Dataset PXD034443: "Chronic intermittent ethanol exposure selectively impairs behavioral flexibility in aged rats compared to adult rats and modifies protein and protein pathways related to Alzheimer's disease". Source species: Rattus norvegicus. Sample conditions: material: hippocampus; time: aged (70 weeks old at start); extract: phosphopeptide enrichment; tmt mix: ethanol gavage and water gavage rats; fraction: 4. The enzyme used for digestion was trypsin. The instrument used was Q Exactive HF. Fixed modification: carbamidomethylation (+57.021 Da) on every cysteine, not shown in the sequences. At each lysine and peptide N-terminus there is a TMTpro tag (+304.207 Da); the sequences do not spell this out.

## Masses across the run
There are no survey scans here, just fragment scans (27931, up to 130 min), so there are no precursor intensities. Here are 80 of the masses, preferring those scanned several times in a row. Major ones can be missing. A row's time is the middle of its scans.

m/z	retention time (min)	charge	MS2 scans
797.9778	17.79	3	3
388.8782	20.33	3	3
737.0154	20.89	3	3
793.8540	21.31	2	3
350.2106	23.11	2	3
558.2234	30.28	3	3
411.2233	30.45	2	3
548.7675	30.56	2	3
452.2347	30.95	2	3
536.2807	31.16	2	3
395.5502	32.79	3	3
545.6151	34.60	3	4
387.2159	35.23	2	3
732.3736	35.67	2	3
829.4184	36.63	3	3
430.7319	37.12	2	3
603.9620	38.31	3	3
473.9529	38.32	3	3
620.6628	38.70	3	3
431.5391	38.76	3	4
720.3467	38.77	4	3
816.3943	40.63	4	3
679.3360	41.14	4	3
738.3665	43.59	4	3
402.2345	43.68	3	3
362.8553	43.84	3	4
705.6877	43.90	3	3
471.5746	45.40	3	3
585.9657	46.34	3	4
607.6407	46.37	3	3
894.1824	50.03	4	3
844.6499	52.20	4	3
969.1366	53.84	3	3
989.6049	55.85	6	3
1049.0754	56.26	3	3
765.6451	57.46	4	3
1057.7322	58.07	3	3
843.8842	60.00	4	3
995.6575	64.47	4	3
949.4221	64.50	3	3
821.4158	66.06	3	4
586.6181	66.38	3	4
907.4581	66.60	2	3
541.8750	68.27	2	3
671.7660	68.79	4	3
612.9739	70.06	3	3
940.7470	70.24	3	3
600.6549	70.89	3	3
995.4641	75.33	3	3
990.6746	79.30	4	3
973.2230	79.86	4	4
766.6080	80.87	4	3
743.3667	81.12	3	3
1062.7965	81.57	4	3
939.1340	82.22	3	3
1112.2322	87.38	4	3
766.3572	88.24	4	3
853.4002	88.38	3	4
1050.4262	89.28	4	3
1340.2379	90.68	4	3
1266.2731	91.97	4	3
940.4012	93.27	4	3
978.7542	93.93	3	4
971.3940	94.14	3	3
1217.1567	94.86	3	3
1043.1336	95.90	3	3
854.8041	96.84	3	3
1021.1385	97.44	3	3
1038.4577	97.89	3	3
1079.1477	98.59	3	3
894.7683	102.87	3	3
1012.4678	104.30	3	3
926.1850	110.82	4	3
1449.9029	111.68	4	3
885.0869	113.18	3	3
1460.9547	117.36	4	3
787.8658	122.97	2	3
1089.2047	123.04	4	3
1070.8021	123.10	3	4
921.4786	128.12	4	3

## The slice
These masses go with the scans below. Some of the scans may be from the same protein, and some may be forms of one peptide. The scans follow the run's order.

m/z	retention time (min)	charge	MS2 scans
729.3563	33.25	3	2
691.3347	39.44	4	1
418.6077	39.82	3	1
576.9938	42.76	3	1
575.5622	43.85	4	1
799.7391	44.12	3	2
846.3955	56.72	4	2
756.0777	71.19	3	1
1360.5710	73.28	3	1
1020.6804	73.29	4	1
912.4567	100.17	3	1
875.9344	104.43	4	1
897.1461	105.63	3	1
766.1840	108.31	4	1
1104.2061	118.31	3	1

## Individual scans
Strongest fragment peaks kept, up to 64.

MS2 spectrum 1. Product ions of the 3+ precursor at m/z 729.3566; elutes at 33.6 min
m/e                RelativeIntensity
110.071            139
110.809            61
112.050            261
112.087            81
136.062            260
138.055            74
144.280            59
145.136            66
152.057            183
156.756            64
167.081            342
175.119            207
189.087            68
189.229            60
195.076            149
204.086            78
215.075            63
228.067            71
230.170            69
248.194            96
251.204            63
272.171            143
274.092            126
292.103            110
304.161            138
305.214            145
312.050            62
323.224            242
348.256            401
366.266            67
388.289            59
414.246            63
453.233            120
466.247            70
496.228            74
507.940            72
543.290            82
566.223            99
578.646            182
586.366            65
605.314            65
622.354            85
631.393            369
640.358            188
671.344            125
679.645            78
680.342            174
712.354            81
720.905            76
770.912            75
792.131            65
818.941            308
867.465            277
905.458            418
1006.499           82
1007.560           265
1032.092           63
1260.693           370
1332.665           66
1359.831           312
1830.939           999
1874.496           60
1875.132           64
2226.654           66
Peak annotations: 175.119 y(1)+, 272.171 y(2)+, 414.246 y(4)+, 543.290 y(5)+, 671.344 y(6)+, 905.458 y(8)+, 453.233 y(8)++, 1006.499 y(9)+, 1332.665 y(12)+, 110.071 imm H, 112.087 imm R-NH3, 305.214 cleaved tag
Interpretation: TS[+79.9663]PSPPTQTPHQEAAPR (confidence 0.65); else TSPS[+79.9663]PPTQTPHQEAAPR (confidence 0.25); else T[+79.9663]SPSPPTQTPHQEAAPR (confidence 0.05)
Localization is not certain.
Source protein: Anion exchange protein 2 (Slc4a2, P23347)

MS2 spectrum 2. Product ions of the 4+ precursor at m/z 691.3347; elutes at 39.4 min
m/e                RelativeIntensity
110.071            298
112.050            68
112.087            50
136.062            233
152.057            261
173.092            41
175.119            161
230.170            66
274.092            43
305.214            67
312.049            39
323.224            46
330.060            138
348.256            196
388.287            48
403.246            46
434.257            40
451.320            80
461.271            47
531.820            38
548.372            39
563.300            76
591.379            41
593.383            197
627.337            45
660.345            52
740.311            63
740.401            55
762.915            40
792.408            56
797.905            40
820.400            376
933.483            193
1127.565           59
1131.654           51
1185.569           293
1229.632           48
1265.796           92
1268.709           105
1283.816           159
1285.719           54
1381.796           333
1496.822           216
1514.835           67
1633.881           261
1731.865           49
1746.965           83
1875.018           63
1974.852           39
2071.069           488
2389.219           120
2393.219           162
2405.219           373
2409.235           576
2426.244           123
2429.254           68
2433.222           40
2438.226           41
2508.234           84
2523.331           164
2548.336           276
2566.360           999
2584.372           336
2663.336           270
Peak annotations: 175.119 y(1)+, 434.257 b(1)+, 563.300 b(2)+, 820.400 b(4)+, 933.483 b(5)+, 1185.569 b(7)+, 403.246 y(4)-H3PO4++, 531.820 y(6)-H3PO4++, 1229.632 y(7)-H3PO4+, 797.905 y(10)-H3PO4++, 1731.865 y(11)-H3PO4+, 792.408 a(4)+, 110.071 imm H, 112.087 imm R-NH3, 305.214 cleaved tag
Interpretation: EEQELHDIHS[+79.9663]TRS[+79.9663]KER (confidence 0.85); else EEQELHDIHS[+79.9663]T[+79.9663]RSKER (confidence 0.05); else EEQELHDIHST[+79.9663]RS[+79.9663]KER (confidence 0.05)
Localization is not certain.
Source protein: Neuronal membrane glycoprotein M6-a (Gpm6a, Q812E9)

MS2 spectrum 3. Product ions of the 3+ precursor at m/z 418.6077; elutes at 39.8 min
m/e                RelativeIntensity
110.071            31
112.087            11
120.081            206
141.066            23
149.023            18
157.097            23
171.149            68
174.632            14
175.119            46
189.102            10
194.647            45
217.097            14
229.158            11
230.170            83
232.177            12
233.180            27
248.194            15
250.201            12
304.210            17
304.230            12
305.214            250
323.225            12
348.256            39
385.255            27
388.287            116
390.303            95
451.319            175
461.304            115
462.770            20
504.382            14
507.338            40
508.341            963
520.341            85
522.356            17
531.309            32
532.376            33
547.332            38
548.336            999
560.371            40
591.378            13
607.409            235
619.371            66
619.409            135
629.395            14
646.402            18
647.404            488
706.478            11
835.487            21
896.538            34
Peak annotations: 451.319 y(1)+, 508.341 y(2)+, 607.409 y(3)+, 304.210 y(3)++, 647.404 b(4)+, 629.395 b(4)-H2O+, 348.256 a(1)+, 619.409 a(4)+, 305.214 cleaved tag
Interpretation: AASLVGK (confidence 0.75)
Source protein: Inosine triphosphate pyrophosphatase (Itpa, D3ZW55), if the peptide is right

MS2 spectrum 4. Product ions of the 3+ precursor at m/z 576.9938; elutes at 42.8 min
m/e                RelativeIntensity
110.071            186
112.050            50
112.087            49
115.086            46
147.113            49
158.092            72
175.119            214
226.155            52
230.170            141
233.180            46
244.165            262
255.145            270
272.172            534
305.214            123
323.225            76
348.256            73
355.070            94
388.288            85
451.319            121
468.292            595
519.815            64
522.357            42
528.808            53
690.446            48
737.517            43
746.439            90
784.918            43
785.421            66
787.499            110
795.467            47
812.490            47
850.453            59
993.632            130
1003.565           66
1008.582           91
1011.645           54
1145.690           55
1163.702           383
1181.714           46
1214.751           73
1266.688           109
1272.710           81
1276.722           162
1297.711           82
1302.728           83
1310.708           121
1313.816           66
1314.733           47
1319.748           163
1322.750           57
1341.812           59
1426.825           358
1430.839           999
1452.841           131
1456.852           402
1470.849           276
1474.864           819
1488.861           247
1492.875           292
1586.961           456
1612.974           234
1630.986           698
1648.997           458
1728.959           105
Peak annotations: 175.119 y(1)+, 272.172 y(2)+, 468.292 y(4)+, 737.517 b(1)+, 993.632 b(4)+, 158.092 y(1)-NH3+, 255.145 y(2)-NH3+, 1163.702 b(6)-H3PO4+, 1728.959 p+, 112.087 imm R-NH3, 305.214 cleaved tag
Interpretation: KGAQTS[+79.9663]PVPR (confidence 0.95); else KGAQT[+79.9663]SPVPR (confidence 0.05)
Localization is not certain.
Source protein: Zinc finger protein 423 (Znf423, O08961)

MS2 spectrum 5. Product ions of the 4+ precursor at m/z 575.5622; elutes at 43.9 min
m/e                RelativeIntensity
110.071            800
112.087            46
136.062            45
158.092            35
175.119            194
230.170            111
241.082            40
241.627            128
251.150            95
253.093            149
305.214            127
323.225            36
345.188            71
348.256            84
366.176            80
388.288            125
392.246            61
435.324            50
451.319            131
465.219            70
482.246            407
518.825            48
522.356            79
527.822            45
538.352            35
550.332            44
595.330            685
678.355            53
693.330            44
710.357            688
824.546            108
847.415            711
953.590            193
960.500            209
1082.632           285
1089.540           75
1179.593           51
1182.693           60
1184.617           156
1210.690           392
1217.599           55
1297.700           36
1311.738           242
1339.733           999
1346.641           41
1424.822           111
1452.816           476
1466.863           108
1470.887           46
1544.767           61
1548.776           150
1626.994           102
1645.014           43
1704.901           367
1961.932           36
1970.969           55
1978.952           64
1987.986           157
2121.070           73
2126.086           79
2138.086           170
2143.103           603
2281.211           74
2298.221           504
Peak annotations: 175.119 y(1)+, 345.188 y(3)+, 482.246 y(4)+, 241.627 y(4)++, 595.330 y(5)+, 710.357 y(6)+, 847.415 y(7)+, 960.500 y(8)+, 1089.540 y(9)+, 1217.599 y(10)+, 1346.641 y(11)+, 392.246 b(1)+, 824.546 b(2)+, 953.590 b(3)+, 1082.632 b(4)+, 1210.690 b(5)+, 1339.733 b(6)+, 1452.816 b(7)+, 1704.901 b(9)+, 158.092 y(1)-NH3+, 465.219 y(4)-NH3+, 693.330 y(6)-NH3+, 1182.693 a(5)+, 1311.738 a(6)+, 1424.822 a(7)+, 251.150 int LH, 253.093 int HD, 366.176 int LHD, 110.071 imm H, 112.087 imm R-NH3, 305.214 cleaved tag
Interpretation: SKEEQELHDIHS[-18.0106]TR (confidence 0.55); else SKEEQELHDIHST[-18.0106]R (confidence 0.35)
Localization is not certain.
Source protein: Neuronal membrane glycoprotein M6-a (Gpm6a, Q812E9)

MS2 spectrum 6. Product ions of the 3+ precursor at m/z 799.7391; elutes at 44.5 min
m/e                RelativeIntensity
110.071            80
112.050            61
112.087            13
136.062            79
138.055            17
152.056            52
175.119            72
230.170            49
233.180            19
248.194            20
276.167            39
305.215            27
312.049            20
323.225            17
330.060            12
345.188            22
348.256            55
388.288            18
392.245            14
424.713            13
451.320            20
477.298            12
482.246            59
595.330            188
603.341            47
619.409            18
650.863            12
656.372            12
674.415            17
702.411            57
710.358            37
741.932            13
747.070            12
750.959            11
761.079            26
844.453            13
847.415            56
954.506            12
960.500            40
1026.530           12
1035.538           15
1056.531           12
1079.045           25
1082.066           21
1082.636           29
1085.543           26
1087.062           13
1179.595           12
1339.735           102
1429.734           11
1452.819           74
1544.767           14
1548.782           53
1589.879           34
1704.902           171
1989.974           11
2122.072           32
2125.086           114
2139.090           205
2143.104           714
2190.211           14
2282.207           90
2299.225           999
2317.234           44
Peak annotations: 175.119 y(1)+, 276.167 y(2)+, 392.245 b(1)+, 477.298 b(3)++, 1082.636 b(4)+, 1339.735 b(6)+, 1452.819 b(7)+, 1589.879 b(8)+, 1704.902 b(9)+, 345.188 y(3)-H3PO4+, 482.246 y(4)-H3PO4+, 595.330 y(5)-H3PO4+, 710.358 y(6)-H3PO4+, 847.415 y(7)-H3PO4+, 960.500 y(8)-H3PO4+, 954.506 y(13)-H3PO4++, 110.071 imm H, 112.087 imm R-NH3, 305.215 cleaved tag
Interpretation: SKEEQELHDIHS[+79.9663]TR (confidence 0.95)
Source protein: Neuronal membrane glycoprotein M6-a (Gpm6a, Q812E9)

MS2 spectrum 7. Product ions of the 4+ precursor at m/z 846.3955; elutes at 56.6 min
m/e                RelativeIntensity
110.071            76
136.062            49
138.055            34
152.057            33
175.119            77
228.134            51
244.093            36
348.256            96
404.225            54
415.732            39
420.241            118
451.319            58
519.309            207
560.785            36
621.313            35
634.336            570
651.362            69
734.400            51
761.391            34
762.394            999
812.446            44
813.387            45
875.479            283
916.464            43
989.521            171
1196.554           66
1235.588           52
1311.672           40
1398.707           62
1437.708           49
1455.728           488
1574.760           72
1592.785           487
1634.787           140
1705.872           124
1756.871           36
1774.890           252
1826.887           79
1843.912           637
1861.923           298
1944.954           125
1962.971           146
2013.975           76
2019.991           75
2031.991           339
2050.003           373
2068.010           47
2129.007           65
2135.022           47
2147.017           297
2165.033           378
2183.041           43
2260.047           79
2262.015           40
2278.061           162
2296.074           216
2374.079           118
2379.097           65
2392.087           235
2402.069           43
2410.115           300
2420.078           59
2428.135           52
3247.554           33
Peak annotations: 175.119 y(1)+, 404.225 y(3)+, 1311.672 y(11)+, 1398.707 y(12)+, 1455.728 y(13)+, 1592.785 y(14)+, 1705.872 y(15)+, 420.241 b(1)+, 519.309 b(2)+, 634.336 b(3)+, 762.394 b(4)+, 875.479 b(5)+, 989.521 b(6)+, 1235.588 b(8)+, 1437.708 y(13)-H2O+, 1774.890 y(16)-H3PO4+, 1861.923 y(17)-H3PO4+, 1962.971 y(18)-H3PO4+, 2050.003 y(19)-H3PO4+, 2165.033 y(20)-H3PO4+, 2296.074 y(21)-H3PO4+, 2410.115 y(22)-H3PO4+, 734.400 a(4)+, 228.134 int IN, 244.093 int DQ, 110.071 imm H
Interpretation: DVDQINMDSTSS[+79.9663]LHGSSLHRPSTEQTR (confidence 0.75); else DVDQINMDSTS[+79.9663]SLHGSSLHRPSTEQTR (confidence 0.20)
Localization is not certain.
Source protein: Family with sequence similarity 131, member B (Fam131b, F8WFH6)

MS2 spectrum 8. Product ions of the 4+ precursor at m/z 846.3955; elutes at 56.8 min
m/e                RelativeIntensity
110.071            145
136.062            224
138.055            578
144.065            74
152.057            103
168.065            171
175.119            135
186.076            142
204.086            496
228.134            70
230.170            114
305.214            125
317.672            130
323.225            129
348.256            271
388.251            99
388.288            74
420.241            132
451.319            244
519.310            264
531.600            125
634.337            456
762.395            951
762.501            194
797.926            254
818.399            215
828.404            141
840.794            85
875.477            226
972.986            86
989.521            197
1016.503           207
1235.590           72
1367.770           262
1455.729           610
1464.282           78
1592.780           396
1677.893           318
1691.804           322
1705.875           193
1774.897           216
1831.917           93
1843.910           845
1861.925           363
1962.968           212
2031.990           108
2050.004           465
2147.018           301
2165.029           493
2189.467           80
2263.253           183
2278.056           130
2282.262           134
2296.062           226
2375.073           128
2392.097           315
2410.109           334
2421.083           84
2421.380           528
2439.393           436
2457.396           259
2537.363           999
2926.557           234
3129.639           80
Peak annotations: 175.119 y(1)+, 818.399 y(7)+, 1455.729 y(13)+, 1592.780 y(14)+, 531.600 y(14)+++, 1705.875 y(15)+, 420.241 b(1)+, 519.310 b(2)+, 634.337 b(3)+, 762.395 b(4)+, 875.477 b(5)+, 989.521 b(6)+, 1235.590 b(8)+, 1774.897 y(16)-H3PO4+, 1861.925 y(17)-H3PO4+, 1962.968 y(18)-H3PO4+, 2050.004 y(19)-H3PO4+, 2165.029 y(20)-H3PO4+, 2296.062 y(21)-H3PO4+, 2410.109 y(22)-H3PO4+, 110.071 imm H, 305.214 cleaved tag
Interpretation: DVDQINMDSTSS[+79.9663]LHGSSLHRPSTEQTR (confidence 0.75); else DVDQINMDSTS[+79.9663]SLHGSSLHRPSTEQTR (confidence 0.15)
Localization is not certain.
Source protein: Family with sequence similarity 131, member B (Fam131b, F8WFH6)

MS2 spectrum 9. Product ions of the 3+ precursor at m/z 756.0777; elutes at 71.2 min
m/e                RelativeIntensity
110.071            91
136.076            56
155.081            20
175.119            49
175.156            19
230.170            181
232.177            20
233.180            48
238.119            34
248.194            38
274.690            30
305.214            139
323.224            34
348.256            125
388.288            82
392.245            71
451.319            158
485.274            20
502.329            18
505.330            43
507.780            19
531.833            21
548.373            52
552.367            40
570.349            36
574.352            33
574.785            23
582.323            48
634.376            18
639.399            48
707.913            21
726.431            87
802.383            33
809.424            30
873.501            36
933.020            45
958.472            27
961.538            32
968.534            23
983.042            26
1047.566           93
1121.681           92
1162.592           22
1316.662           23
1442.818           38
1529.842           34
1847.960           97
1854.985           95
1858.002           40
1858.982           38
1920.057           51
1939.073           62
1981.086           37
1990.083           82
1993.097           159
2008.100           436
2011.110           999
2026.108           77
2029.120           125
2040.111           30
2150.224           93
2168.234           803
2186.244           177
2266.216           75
Peak annotations: 451.319 y(1)+, 552.367 y(2)+, 639.399 y(3)+, 726.431 y(4)+, 873.501 y(5)+, 1047.566 y(7)+, 1162.592 y(8)+, 392.245 b(1)+, 505.330 b(2)+, 574.352 b(3)-H3PO4+, 1121.681 b(5)-H3PO4+, 1442.818 b(8)-H3PO4+, 1529.842 b(9)-H3PO4+, 2266.216 p+, 305.214 cleaved tag
Interpretation: SLS[+79.9663]KDSSFSSTK (confidence 0.90)
Source protein: A-kinase anchor protein 6 (Akap6, Q9WVC7)

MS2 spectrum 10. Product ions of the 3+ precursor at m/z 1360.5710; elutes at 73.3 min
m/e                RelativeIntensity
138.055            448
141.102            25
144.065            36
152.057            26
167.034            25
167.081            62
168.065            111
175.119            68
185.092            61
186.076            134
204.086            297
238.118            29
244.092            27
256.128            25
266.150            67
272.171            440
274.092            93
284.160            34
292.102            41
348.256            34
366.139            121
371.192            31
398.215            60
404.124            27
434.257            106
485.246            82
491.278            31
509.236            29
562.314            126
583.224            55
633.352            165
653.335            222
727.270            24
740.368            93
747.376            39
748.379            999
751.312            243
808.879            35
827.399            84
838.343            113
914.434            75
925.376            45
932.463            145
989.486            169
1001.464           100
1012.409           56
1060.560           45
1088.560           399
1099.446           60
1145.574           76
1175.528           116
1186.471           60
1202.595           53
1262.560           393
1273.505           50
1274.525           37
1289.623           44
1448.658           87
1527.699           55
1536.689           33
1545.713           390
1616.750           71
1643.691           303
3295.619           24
Peak annotations: 175.119 y(1)+, 272.171 y(2)+, 583.224 y(5)+, 751.312 y(7)+, 838.343 y(8)+, 925.376 y(9)+, 1012.409 y(10)+, 1099.446 y(11)+, 1186.471 y(12)+, 1273.505 y(13)+, 1643.691 y(17)+, 434.257 b(1)+, 491.278 b(2)+, 562.314 b(3)+, 633.352 b(4)+, 748.379 b(5)+, 932.463 b(7)+, 989.486 b(8)+, 1088.560 b(9)+, 1145.574 b(10)+, 1202.595 b(11)+, 1289.623 b(12)+, 1536.689 b(14)+, 398.215 y(4)-H3PO4+, 485.246 y(5)-H3PO4+, 653.335 y(7)-H3PO4+, 740.368 y(8)-H3PO4+, 827.399 y(9)-H3PO4+, 914.434 y(10)-H3PO4+, 1001.464 y(11)-H3PO4+, 1175.528 y(13)-H3PO4+, 1262.560 y(14)-H3PO4+, 1448.658 y(16)-H3PO4+, 1545.713 y(17)-H3PO4+, 1616.750 y(18)-H3PO4+, 808.879 y(18)-H3PO4++, 1060.560 a(9)+, 167.081 int PS-H2O, 185.092 int PS, 238.118 int APS-H2O, 256.128 int APS, 266.150 int PSV-H2O, 284.160 int PSV, 371.192 int PSVS
Interpretation: EGAADPSGVGGSCSSSSSCSSFAPSVSSSSSSSPASGS[+79.9663]PR (confidence 0.98)
Source protein: Leucine rich adaptor protein 1-like (Lurap1l, Q5BJW5)

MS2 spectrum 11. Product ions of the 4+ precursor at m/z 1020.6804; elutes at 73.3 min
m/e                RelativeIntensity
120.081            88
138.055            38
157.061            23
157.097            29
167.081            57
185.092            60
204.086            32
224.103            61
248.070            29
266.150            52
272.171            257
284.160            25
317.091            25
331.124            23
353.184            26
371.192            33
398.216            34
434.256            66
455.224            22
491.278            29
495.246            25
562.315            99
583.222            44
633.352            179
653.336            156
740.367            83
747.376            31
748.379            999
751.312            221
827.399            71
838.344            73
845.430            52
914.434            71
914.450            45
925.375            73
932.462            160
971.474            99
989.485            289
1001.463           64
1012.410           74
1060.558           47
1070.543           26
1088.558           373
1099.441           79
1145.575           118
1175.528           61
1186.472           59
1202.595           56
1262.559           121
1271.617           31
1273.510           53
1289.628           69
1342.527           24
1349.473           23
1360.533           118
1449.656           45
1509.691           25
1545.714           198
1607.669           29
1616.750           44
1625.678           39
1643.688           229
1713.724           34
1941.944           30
Same neutral mass as scan 10, in a different charge state and at about the same time. Recurring here: scan 10's y(7)+, y(8)+, y(9)+, y(10)+, y(11)+, y(12)+, y(13)+ and y(17)+.
Peak annotations: 272.171 y(2)+, 583.222 y(5)+, 751.312 y(7)+, 838.344 y(8)+, 925.375 y(9)+, 1012.410 y(10)+, 1099.441 y(11)+, 1186.472 y(12)+, 1273.510 y(13)+, 1360.533 y(14)+, 1643.688 y(17)+, 434.256 b(1)+, 491.278 b(2)+, 562.315 b(3)+, 633.352 b(4)+, 748.379 b(5)+, 845.430 b(6)+, 932.462 b(7)+, 989.485 b(8)+, 1088.558 b(9)+, 1145.575 b(10)+, 1202.595 b(11)+, 1289.628 b(12)+, 1449.656 b(13)+, 398.216 y(4)-H3PO4+, 653.336 y(7)-H3PO4+, 740.367 y(8)-H3PO4+, 827.399 y(9)-H3PO4+, 914.434 y(10)-H3PO4+, 1001.463 y(11)-H3PO4+, 1175.528 y(13)-H3PO4+, 1262.559 y(14)-H3PO4+, 1342.527 y(14)-H2O+, 1545.714 y(17)-H3PO4+, 1625.678 y(17)-H2O+, 1616.750 y(18)-H3PO4+, 914.450 b(7)-H2O+, 971.474 b(8)-H2O+, 1070.543 b(9)-H2O+, 1271.617 b(12)-H2O+, 1060.558 a(9)+, 157.097 int GV, 167.081 int PS-H2O, 185.092 int PS, 248.070 int SC, 266.150 int PSV-H2O, 284.160 int PSV, 371.192 int PSVS, 455.224 int PSGVGG, 120.081 imm F
Interpretation: EGAADPSGVGGSCSSSSSCSSFAPSVSSSSSSSPASGS[+79.9663]PR (confidence 0.95)
Source protein: Leucine rich adaptor protein 1-like (Lurap1l, Q5BJW5)

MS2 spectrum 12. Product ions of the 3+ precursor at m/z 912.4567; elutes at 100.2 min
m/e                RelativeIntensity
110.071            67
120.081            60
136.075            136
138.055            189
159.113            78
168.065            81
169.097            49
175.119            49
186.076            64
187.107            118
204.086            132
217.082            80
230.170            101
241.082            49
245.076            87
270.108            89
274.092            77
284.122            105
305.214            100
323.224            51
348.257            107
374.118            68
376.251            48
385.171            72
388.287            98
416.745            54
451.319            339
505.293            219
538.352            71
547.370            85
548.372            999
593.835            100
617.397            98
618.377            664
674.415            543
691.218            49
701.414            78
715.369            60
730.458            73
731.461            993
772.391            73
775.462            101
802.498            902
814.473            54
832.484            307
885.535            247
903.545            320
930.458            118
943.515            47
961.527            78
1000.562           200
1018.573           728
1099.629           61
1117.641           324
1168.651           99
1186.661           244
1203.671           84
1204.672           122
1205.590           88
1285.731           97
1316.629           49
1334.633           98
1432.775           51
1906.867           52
Peak annotations: 451.319 y(1)+, 548.372 y(2)+, 715.369 y(3)+, 772.391 y(4)+, 930.458 y(6)+, 376.251 b(1)+, 505.293 b(2)+, 618.377 b(3)+, 731.461 b(4)+, 802.498 b(5)+, 903.545 b(6)+, 1018.573 b(7)+, 1117.641 b(8)+, 1204.672 b(9)+, 1432.775 b(11)+, 617.397 y(3)-H3PO4+, 674.415 y(4)-H3PO4+, 775.462 y(5)-H3PO4+, 832.484 y(6)-H3PO4+, 416.745 y(6)-H3PO4++, 961.527 y(7)-H3PO4+, 1205.590 y(9)-H3PO4+, 1334.633 y(10)-H3PO4+, 885.535 b(6)-H2O+, 1000.562 b(7)-H2O+, 1099.629 b(8)-H2O+, 1186.661 b(9)-H2O+, 1285.731 b(10)-H2O+, 348.257 a(1)+, 159.113 int VS-CO, 169.097 int VS-H2O, 187.107 int VS, 217.082 int TD, 245.076 int ED, 374.118 int EDE, 305.214 cleaved tag
Interpretation: AEILATDVSVEDEEGTGS[+79.9663]PK (confidence 0.99)
Source protein: A-kinase anchor protein 6 (Akap6, Q9WVC7)

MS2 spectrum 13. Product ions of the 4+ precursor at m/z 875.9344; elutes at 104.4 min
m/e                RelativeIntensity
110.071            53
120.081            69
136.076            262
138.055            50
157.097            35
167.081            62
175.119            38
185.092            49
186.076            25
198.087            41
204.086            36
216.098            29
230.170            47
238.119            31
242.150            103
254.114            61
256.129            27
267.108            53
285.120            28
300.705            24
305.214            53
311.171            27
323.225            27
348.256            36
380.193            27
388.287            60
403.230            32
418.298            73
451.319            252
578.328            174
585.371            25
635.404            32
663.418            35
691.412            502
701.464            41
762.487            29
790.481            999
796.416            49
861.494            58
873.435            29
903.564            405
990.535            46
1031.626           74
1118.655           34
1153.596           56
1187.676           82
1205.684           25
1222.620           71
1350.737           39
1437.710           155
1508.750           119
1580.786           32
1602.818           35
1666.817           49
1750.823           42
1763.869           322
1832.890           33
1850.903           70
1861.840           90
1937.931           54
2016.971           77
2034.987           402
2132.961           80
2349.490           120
Peak annotations: 451.319 y(1)+, 701.464 y(3)+, 861.494 y(4)+, 990.535 y(5)+, 1153.596 y(6)+, 1861.840 y(13)+, 2132.961 y(16)+, 418.298 b(1)+, 578.328 b(2)+, 691.412 b(3)+, 790.481 b(4)+, 903.564 b(5)+, 1031.626 b(6)+, 1118.655 b(7)+, 1205.684 b(8)+, 1222.620 y(7)-H3PO4+, 1437.710 y(9)-H3PO4+, 1508.750 y(10)-H3PO4+, 1666.817 y(12)-H3PO4+, 1763.869 y(13)-H3PO4+, 1850.903 y(14)-H3PO4+, 1937.931 y(15)-H3PO4+, 2034.987 y(16)-H3PO4+, 1187.676 b(8)-H2O+, 1350.737 b(9)-H2O+, 663.418 a(3)+, 762.487 a(4)+, 157.097 int PS-CO, 167.081 int PS-H2O, 185.092 int PS, 198.087 int QS-H2O, 216.098 int QS, 238.119 int PSA-H2O, 242.150 int LQ, 256.129 int PSA, 110.071 imm H, 136.076 imm Y, 305.214 cleaved tag
Interpretation: LCLVLQSSYPSSPSAASQS[+79.9663]YECLHK (confidence 0.85); else LCLVLQSSYPSSPSAAS[+79.9663]QSYECLHK (confidence 0.10)
Localization is not certain.
Source protein: A-kinase anchor protein 6 (Akap6, Q9WVC7)

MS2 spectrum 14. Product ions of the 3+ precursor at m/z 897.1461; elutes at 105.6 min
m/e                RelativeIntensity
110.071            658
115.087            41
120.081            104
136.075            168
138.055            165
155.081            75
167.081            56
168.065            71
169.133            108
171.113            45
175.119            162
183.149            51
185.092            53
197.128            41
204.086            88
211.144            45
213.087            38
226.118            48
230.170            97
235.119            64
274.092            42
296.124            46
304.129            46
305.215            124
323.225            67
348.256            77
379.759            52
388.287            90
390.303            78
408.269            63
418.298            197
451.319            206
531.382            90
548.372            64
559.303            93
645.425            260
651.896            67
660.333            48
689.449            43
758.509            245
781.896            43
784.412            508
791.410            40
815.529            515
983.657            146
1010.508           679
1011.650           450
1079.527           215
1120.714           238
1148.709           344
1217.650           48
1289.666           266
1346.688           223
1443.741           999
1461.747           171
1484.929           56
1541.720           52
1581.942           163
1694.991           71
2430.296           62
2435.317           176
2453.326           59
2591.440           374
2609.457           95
Peak annotations: 175.119 y(1)+, 559.303 y(5)+, 784.412 y(7)+, 1010.508 y(9)+, 1541.720 y(14)+, 418.298 b(1)+, 531.382 b(2)+, 645.425 b(3)+, 758.509 b(4)+, 815.529 b(5)+, 1011.650 b(7)+, 1148.709 b(8)+, 651.896 b(10)++, 1079.527 y(10)-H3PO4+, 1289.666 y(12)-H3PO4+, 1346.688 y(13)-H3PO4+, 1443.741 y(14)-H3PO4+, 1581.942 b(13)-H3PO4+, 390.303 a(1)+, 983.657 a(7)+, 1120.714 a(8)+, 155.081 int GP, 169.133 int PV-CO, 171.113 int LG, 183.149 int PL-CO, 197.128 int PV, 211.144 int PL, 226.118 int PQ, 235.119 int HP, 110.071 imm H, 305.215 cleaved tag
Interpretation: IINLGPVHPGPLS[+79.9663]PEPQPMGVR (confidence 0.99)
Source protein: Type 1 phosphatidylinositol 4,5-bisphosphate 4-phosphatase (Pip4p1, Q5PPM8)

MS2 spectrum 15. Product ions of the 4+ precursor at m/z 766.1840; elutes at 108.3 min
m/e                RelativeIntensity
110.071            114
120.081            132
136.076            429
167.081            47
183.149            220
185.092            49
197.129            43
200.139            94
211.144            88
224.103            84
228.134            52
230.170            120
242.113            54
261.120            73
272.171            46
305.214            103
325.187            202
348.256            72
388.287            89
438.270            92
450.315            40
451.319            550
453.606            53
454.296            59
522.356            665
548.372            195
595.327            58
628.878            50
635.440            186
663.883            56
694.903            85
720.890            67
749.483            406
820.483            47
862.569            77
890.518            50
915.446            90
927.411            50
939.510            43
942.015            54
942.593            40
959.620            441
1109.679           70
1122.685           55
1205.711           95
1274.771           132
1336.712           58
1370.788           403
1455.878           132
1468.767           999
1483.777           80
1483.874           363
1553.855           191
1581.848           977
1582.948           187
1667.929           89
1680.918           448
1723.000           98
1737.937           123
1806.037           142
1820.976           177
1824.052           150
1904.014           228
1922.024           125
Peak annotations: 451.319 y(1)+, 522.356 y(2)+, 635.440 y(3)+, 749.483 y(4)+, 862.569 y(5)+, 959.620 y(6)+, 1122.685 y(7)+, 1468.767 b(7)+, 1581.848 b(8)+, 1680.918 b(9)+, 1737.937 b(10)+, 942.593 y(6)-NH3+, 1205.711 y(8)-H2O+, 454.296 b(3)-H3PO4++, 1109.679 b(5)-H3PO4+, 595.327 b(5)-H2O++, 1336.712 b(6)-H2O+, 628.878 b(6)-H3PO4++, 1370.788 b(7)-H3PO4+, 1483.874 b(8)-H3PO4+, 1582.948 b(9)-H3PO4+, 820.483 b(10)-H3PO4++, 1820.976 b(11)-H2O+, 1922.024 b(12)-H2O+, 1553.855 a(8)+, 183.149 int PI-CO, 200.139 int NI-CO, 211.144 int PI, 228.134 int NI, 325.187 int PIN, 438.270 int PINL, 120.081 imm F, 136.076 imm Y, 305.214 cleaved tag
Interpretation: KTS[+79.9663]TTFNIVGTTYPINLAK (confidence 0.70); else KT[+79.9663]STTFNIVGTTYPINLAK (confidence 0.25)
Localization is not certain.
Source protein: Gamma-aminobutyric acid receptor subunit alpha-3 (Gabra3, P20236)

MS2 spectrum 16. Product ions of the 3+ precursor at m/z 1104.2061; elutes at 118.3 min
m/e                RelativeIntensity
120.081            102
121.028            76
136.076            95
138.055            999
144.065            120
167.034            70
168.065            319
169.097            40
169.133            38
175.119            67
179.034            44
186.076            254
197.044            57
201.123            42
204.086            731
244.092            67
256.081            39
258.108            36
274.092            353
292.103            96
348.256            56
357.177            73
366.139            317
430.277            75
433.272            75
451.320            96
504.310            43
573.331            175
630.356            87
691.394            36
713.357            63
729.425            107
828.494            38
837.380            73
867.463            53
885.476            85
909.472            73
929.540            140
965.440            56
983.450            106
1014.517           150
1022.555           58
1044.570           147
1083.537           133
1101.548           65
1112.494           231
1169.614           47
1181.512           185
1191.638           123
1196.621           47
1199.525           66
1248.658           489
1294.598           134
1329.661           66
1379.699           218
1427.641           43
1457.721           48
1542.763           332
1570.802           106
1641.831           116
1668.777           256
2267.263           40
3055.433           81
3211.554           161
Peak annotations: 175.119 y(1)+, 430.277 y(4)+, 630.356 y(6)+, 729.425 y(7)+, 828.494 y(8)+, 929.540 y(9)+, 1044.570 y(10)+, 1191.638 y(11)+, 1248.658 y(12)+, 1379.699 y(13)+, 1542.763 y(14)+, 1641.831 y(15)+, 433.272 b(1)+, 504.310 b(2)+, 983.450 b(6)+, 1112.494 b(7)+, 1199.525 b(8)+, 1427.641 b(10)+, 1668.777 b(12)+, 573.331 b(3)-H3PO4+, 837.380 b(5)-H2O+, 885.476 b(6)-H3PO4+, 965.440 b(6)-H2O+, 1014.517 b(7)-H3PO4+, 1101.548 b(8)-H3PO4+, 1181.512 b(8)-H2O+, 1294.598 b(9)-H2O+, 1329.661 b(10)-H3PO4+, 1457.721 b(11)-H3PO4+, 1570.802 b(12)-H3PO4+, 201.123 int SI, 244.092 int DQ, 258.108 int QE, 357.177 int IDQ, 120.081 imm F, 136.076 imm Y
Interpretation: QAS[+79.9663]PSQESIDQLVYMGFDTVVAEAALR isolated at M+1 (confidence 0.99)
Source protein: Negative regulator of ubiquitin-like proteins 1 (Nub1, A0ABK0LZ87)

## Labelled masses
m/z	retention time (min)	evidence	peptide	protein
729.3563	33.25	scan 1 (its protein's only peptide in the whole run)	TS[+79.9663]PSPPTQTPHQEAAPR (site uncertain)	Slc4a2 (rests on one peptide)
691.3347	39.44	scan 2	EEQELHDIHS[+79.9663]TRS[+79.9663]KER (site uncertain)	Gpm6a
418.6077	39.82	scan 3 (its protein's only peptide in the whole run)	AASLVGK (uncertain)	Itpa, if the peptide is right (rests on one peptide)
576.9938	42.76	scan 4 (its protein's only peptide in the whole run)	KGAQTS[+79.9663]PVPR (site uncertain)	Znf423 (rests on one peptide)
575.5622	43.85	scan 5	SKEEQELHDIHS[-18.0106]TR (site uncertain)	Gpm6a
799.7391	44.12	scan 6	SKEEQELHDIHS[+79.9663]TR	Gpm6a
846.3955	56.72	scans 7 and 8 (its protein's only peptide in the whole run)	DVDQINMDSTSS[+79.9663]LHGSSLHRPSTEQTR (site uncertain)	Fam131b (rests on one peptide)
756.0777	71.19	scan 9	SLS[+79.9663]KDSSFSSTK	Akap6
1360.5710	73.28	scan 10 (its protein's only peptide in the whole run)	EGAADPSGVGGSCSSSSSCSSFAPSVSSSSSSSPASGS[+79.9663]PR	Lurap1l (rests on one peptide)
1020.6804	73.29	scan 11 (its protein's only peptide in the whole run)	EGAADPSGVGGSCSSSSSCSSFAPSVSSSSSSSPASGS[+79.9663]PR	Lurap1l (rests on one peptide)
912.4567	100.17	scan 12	AEILATDVSVEDEEGTGS[+79.9663]PK	Akap6
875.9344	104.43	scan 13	LCLVLQSSYPSSPSAASQS[+79.9663]YECLHK (site uncertain)	Akap6
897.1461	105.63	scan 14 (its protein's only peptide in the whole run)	IINLGPVHPGPLS[+79.9663]PEPQPMGVR	Pip4p1 (rests on one peptide)
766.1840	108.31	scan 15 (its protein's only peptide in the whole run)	KTS[+79.9663]TTFNIVGTTYPINLAK (site uncertain)	Gabra3 (rests on one peptide)
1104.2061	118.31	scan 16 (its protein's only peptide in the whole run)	QAS[+79.9663]PSQESIDQLVYMGFDTVVAEAALR isolated at M+1	Nub1 (rests on one peptide)

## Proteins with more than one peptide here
- Scans 2, 5 and 6: 2 peptides of Neuronal membrane glycoprotein M6-a (Gpm6a, Q812E9). These scans cover residues 256-273 of its 278 residues.
- Scans 9, 12 and 13: 3 peptides of A-kinase anchor protein 6 (Akap6, Q9WVC7). These scans cover residues 436-460, 890-909 and 1321-1332 of its 2314 residues.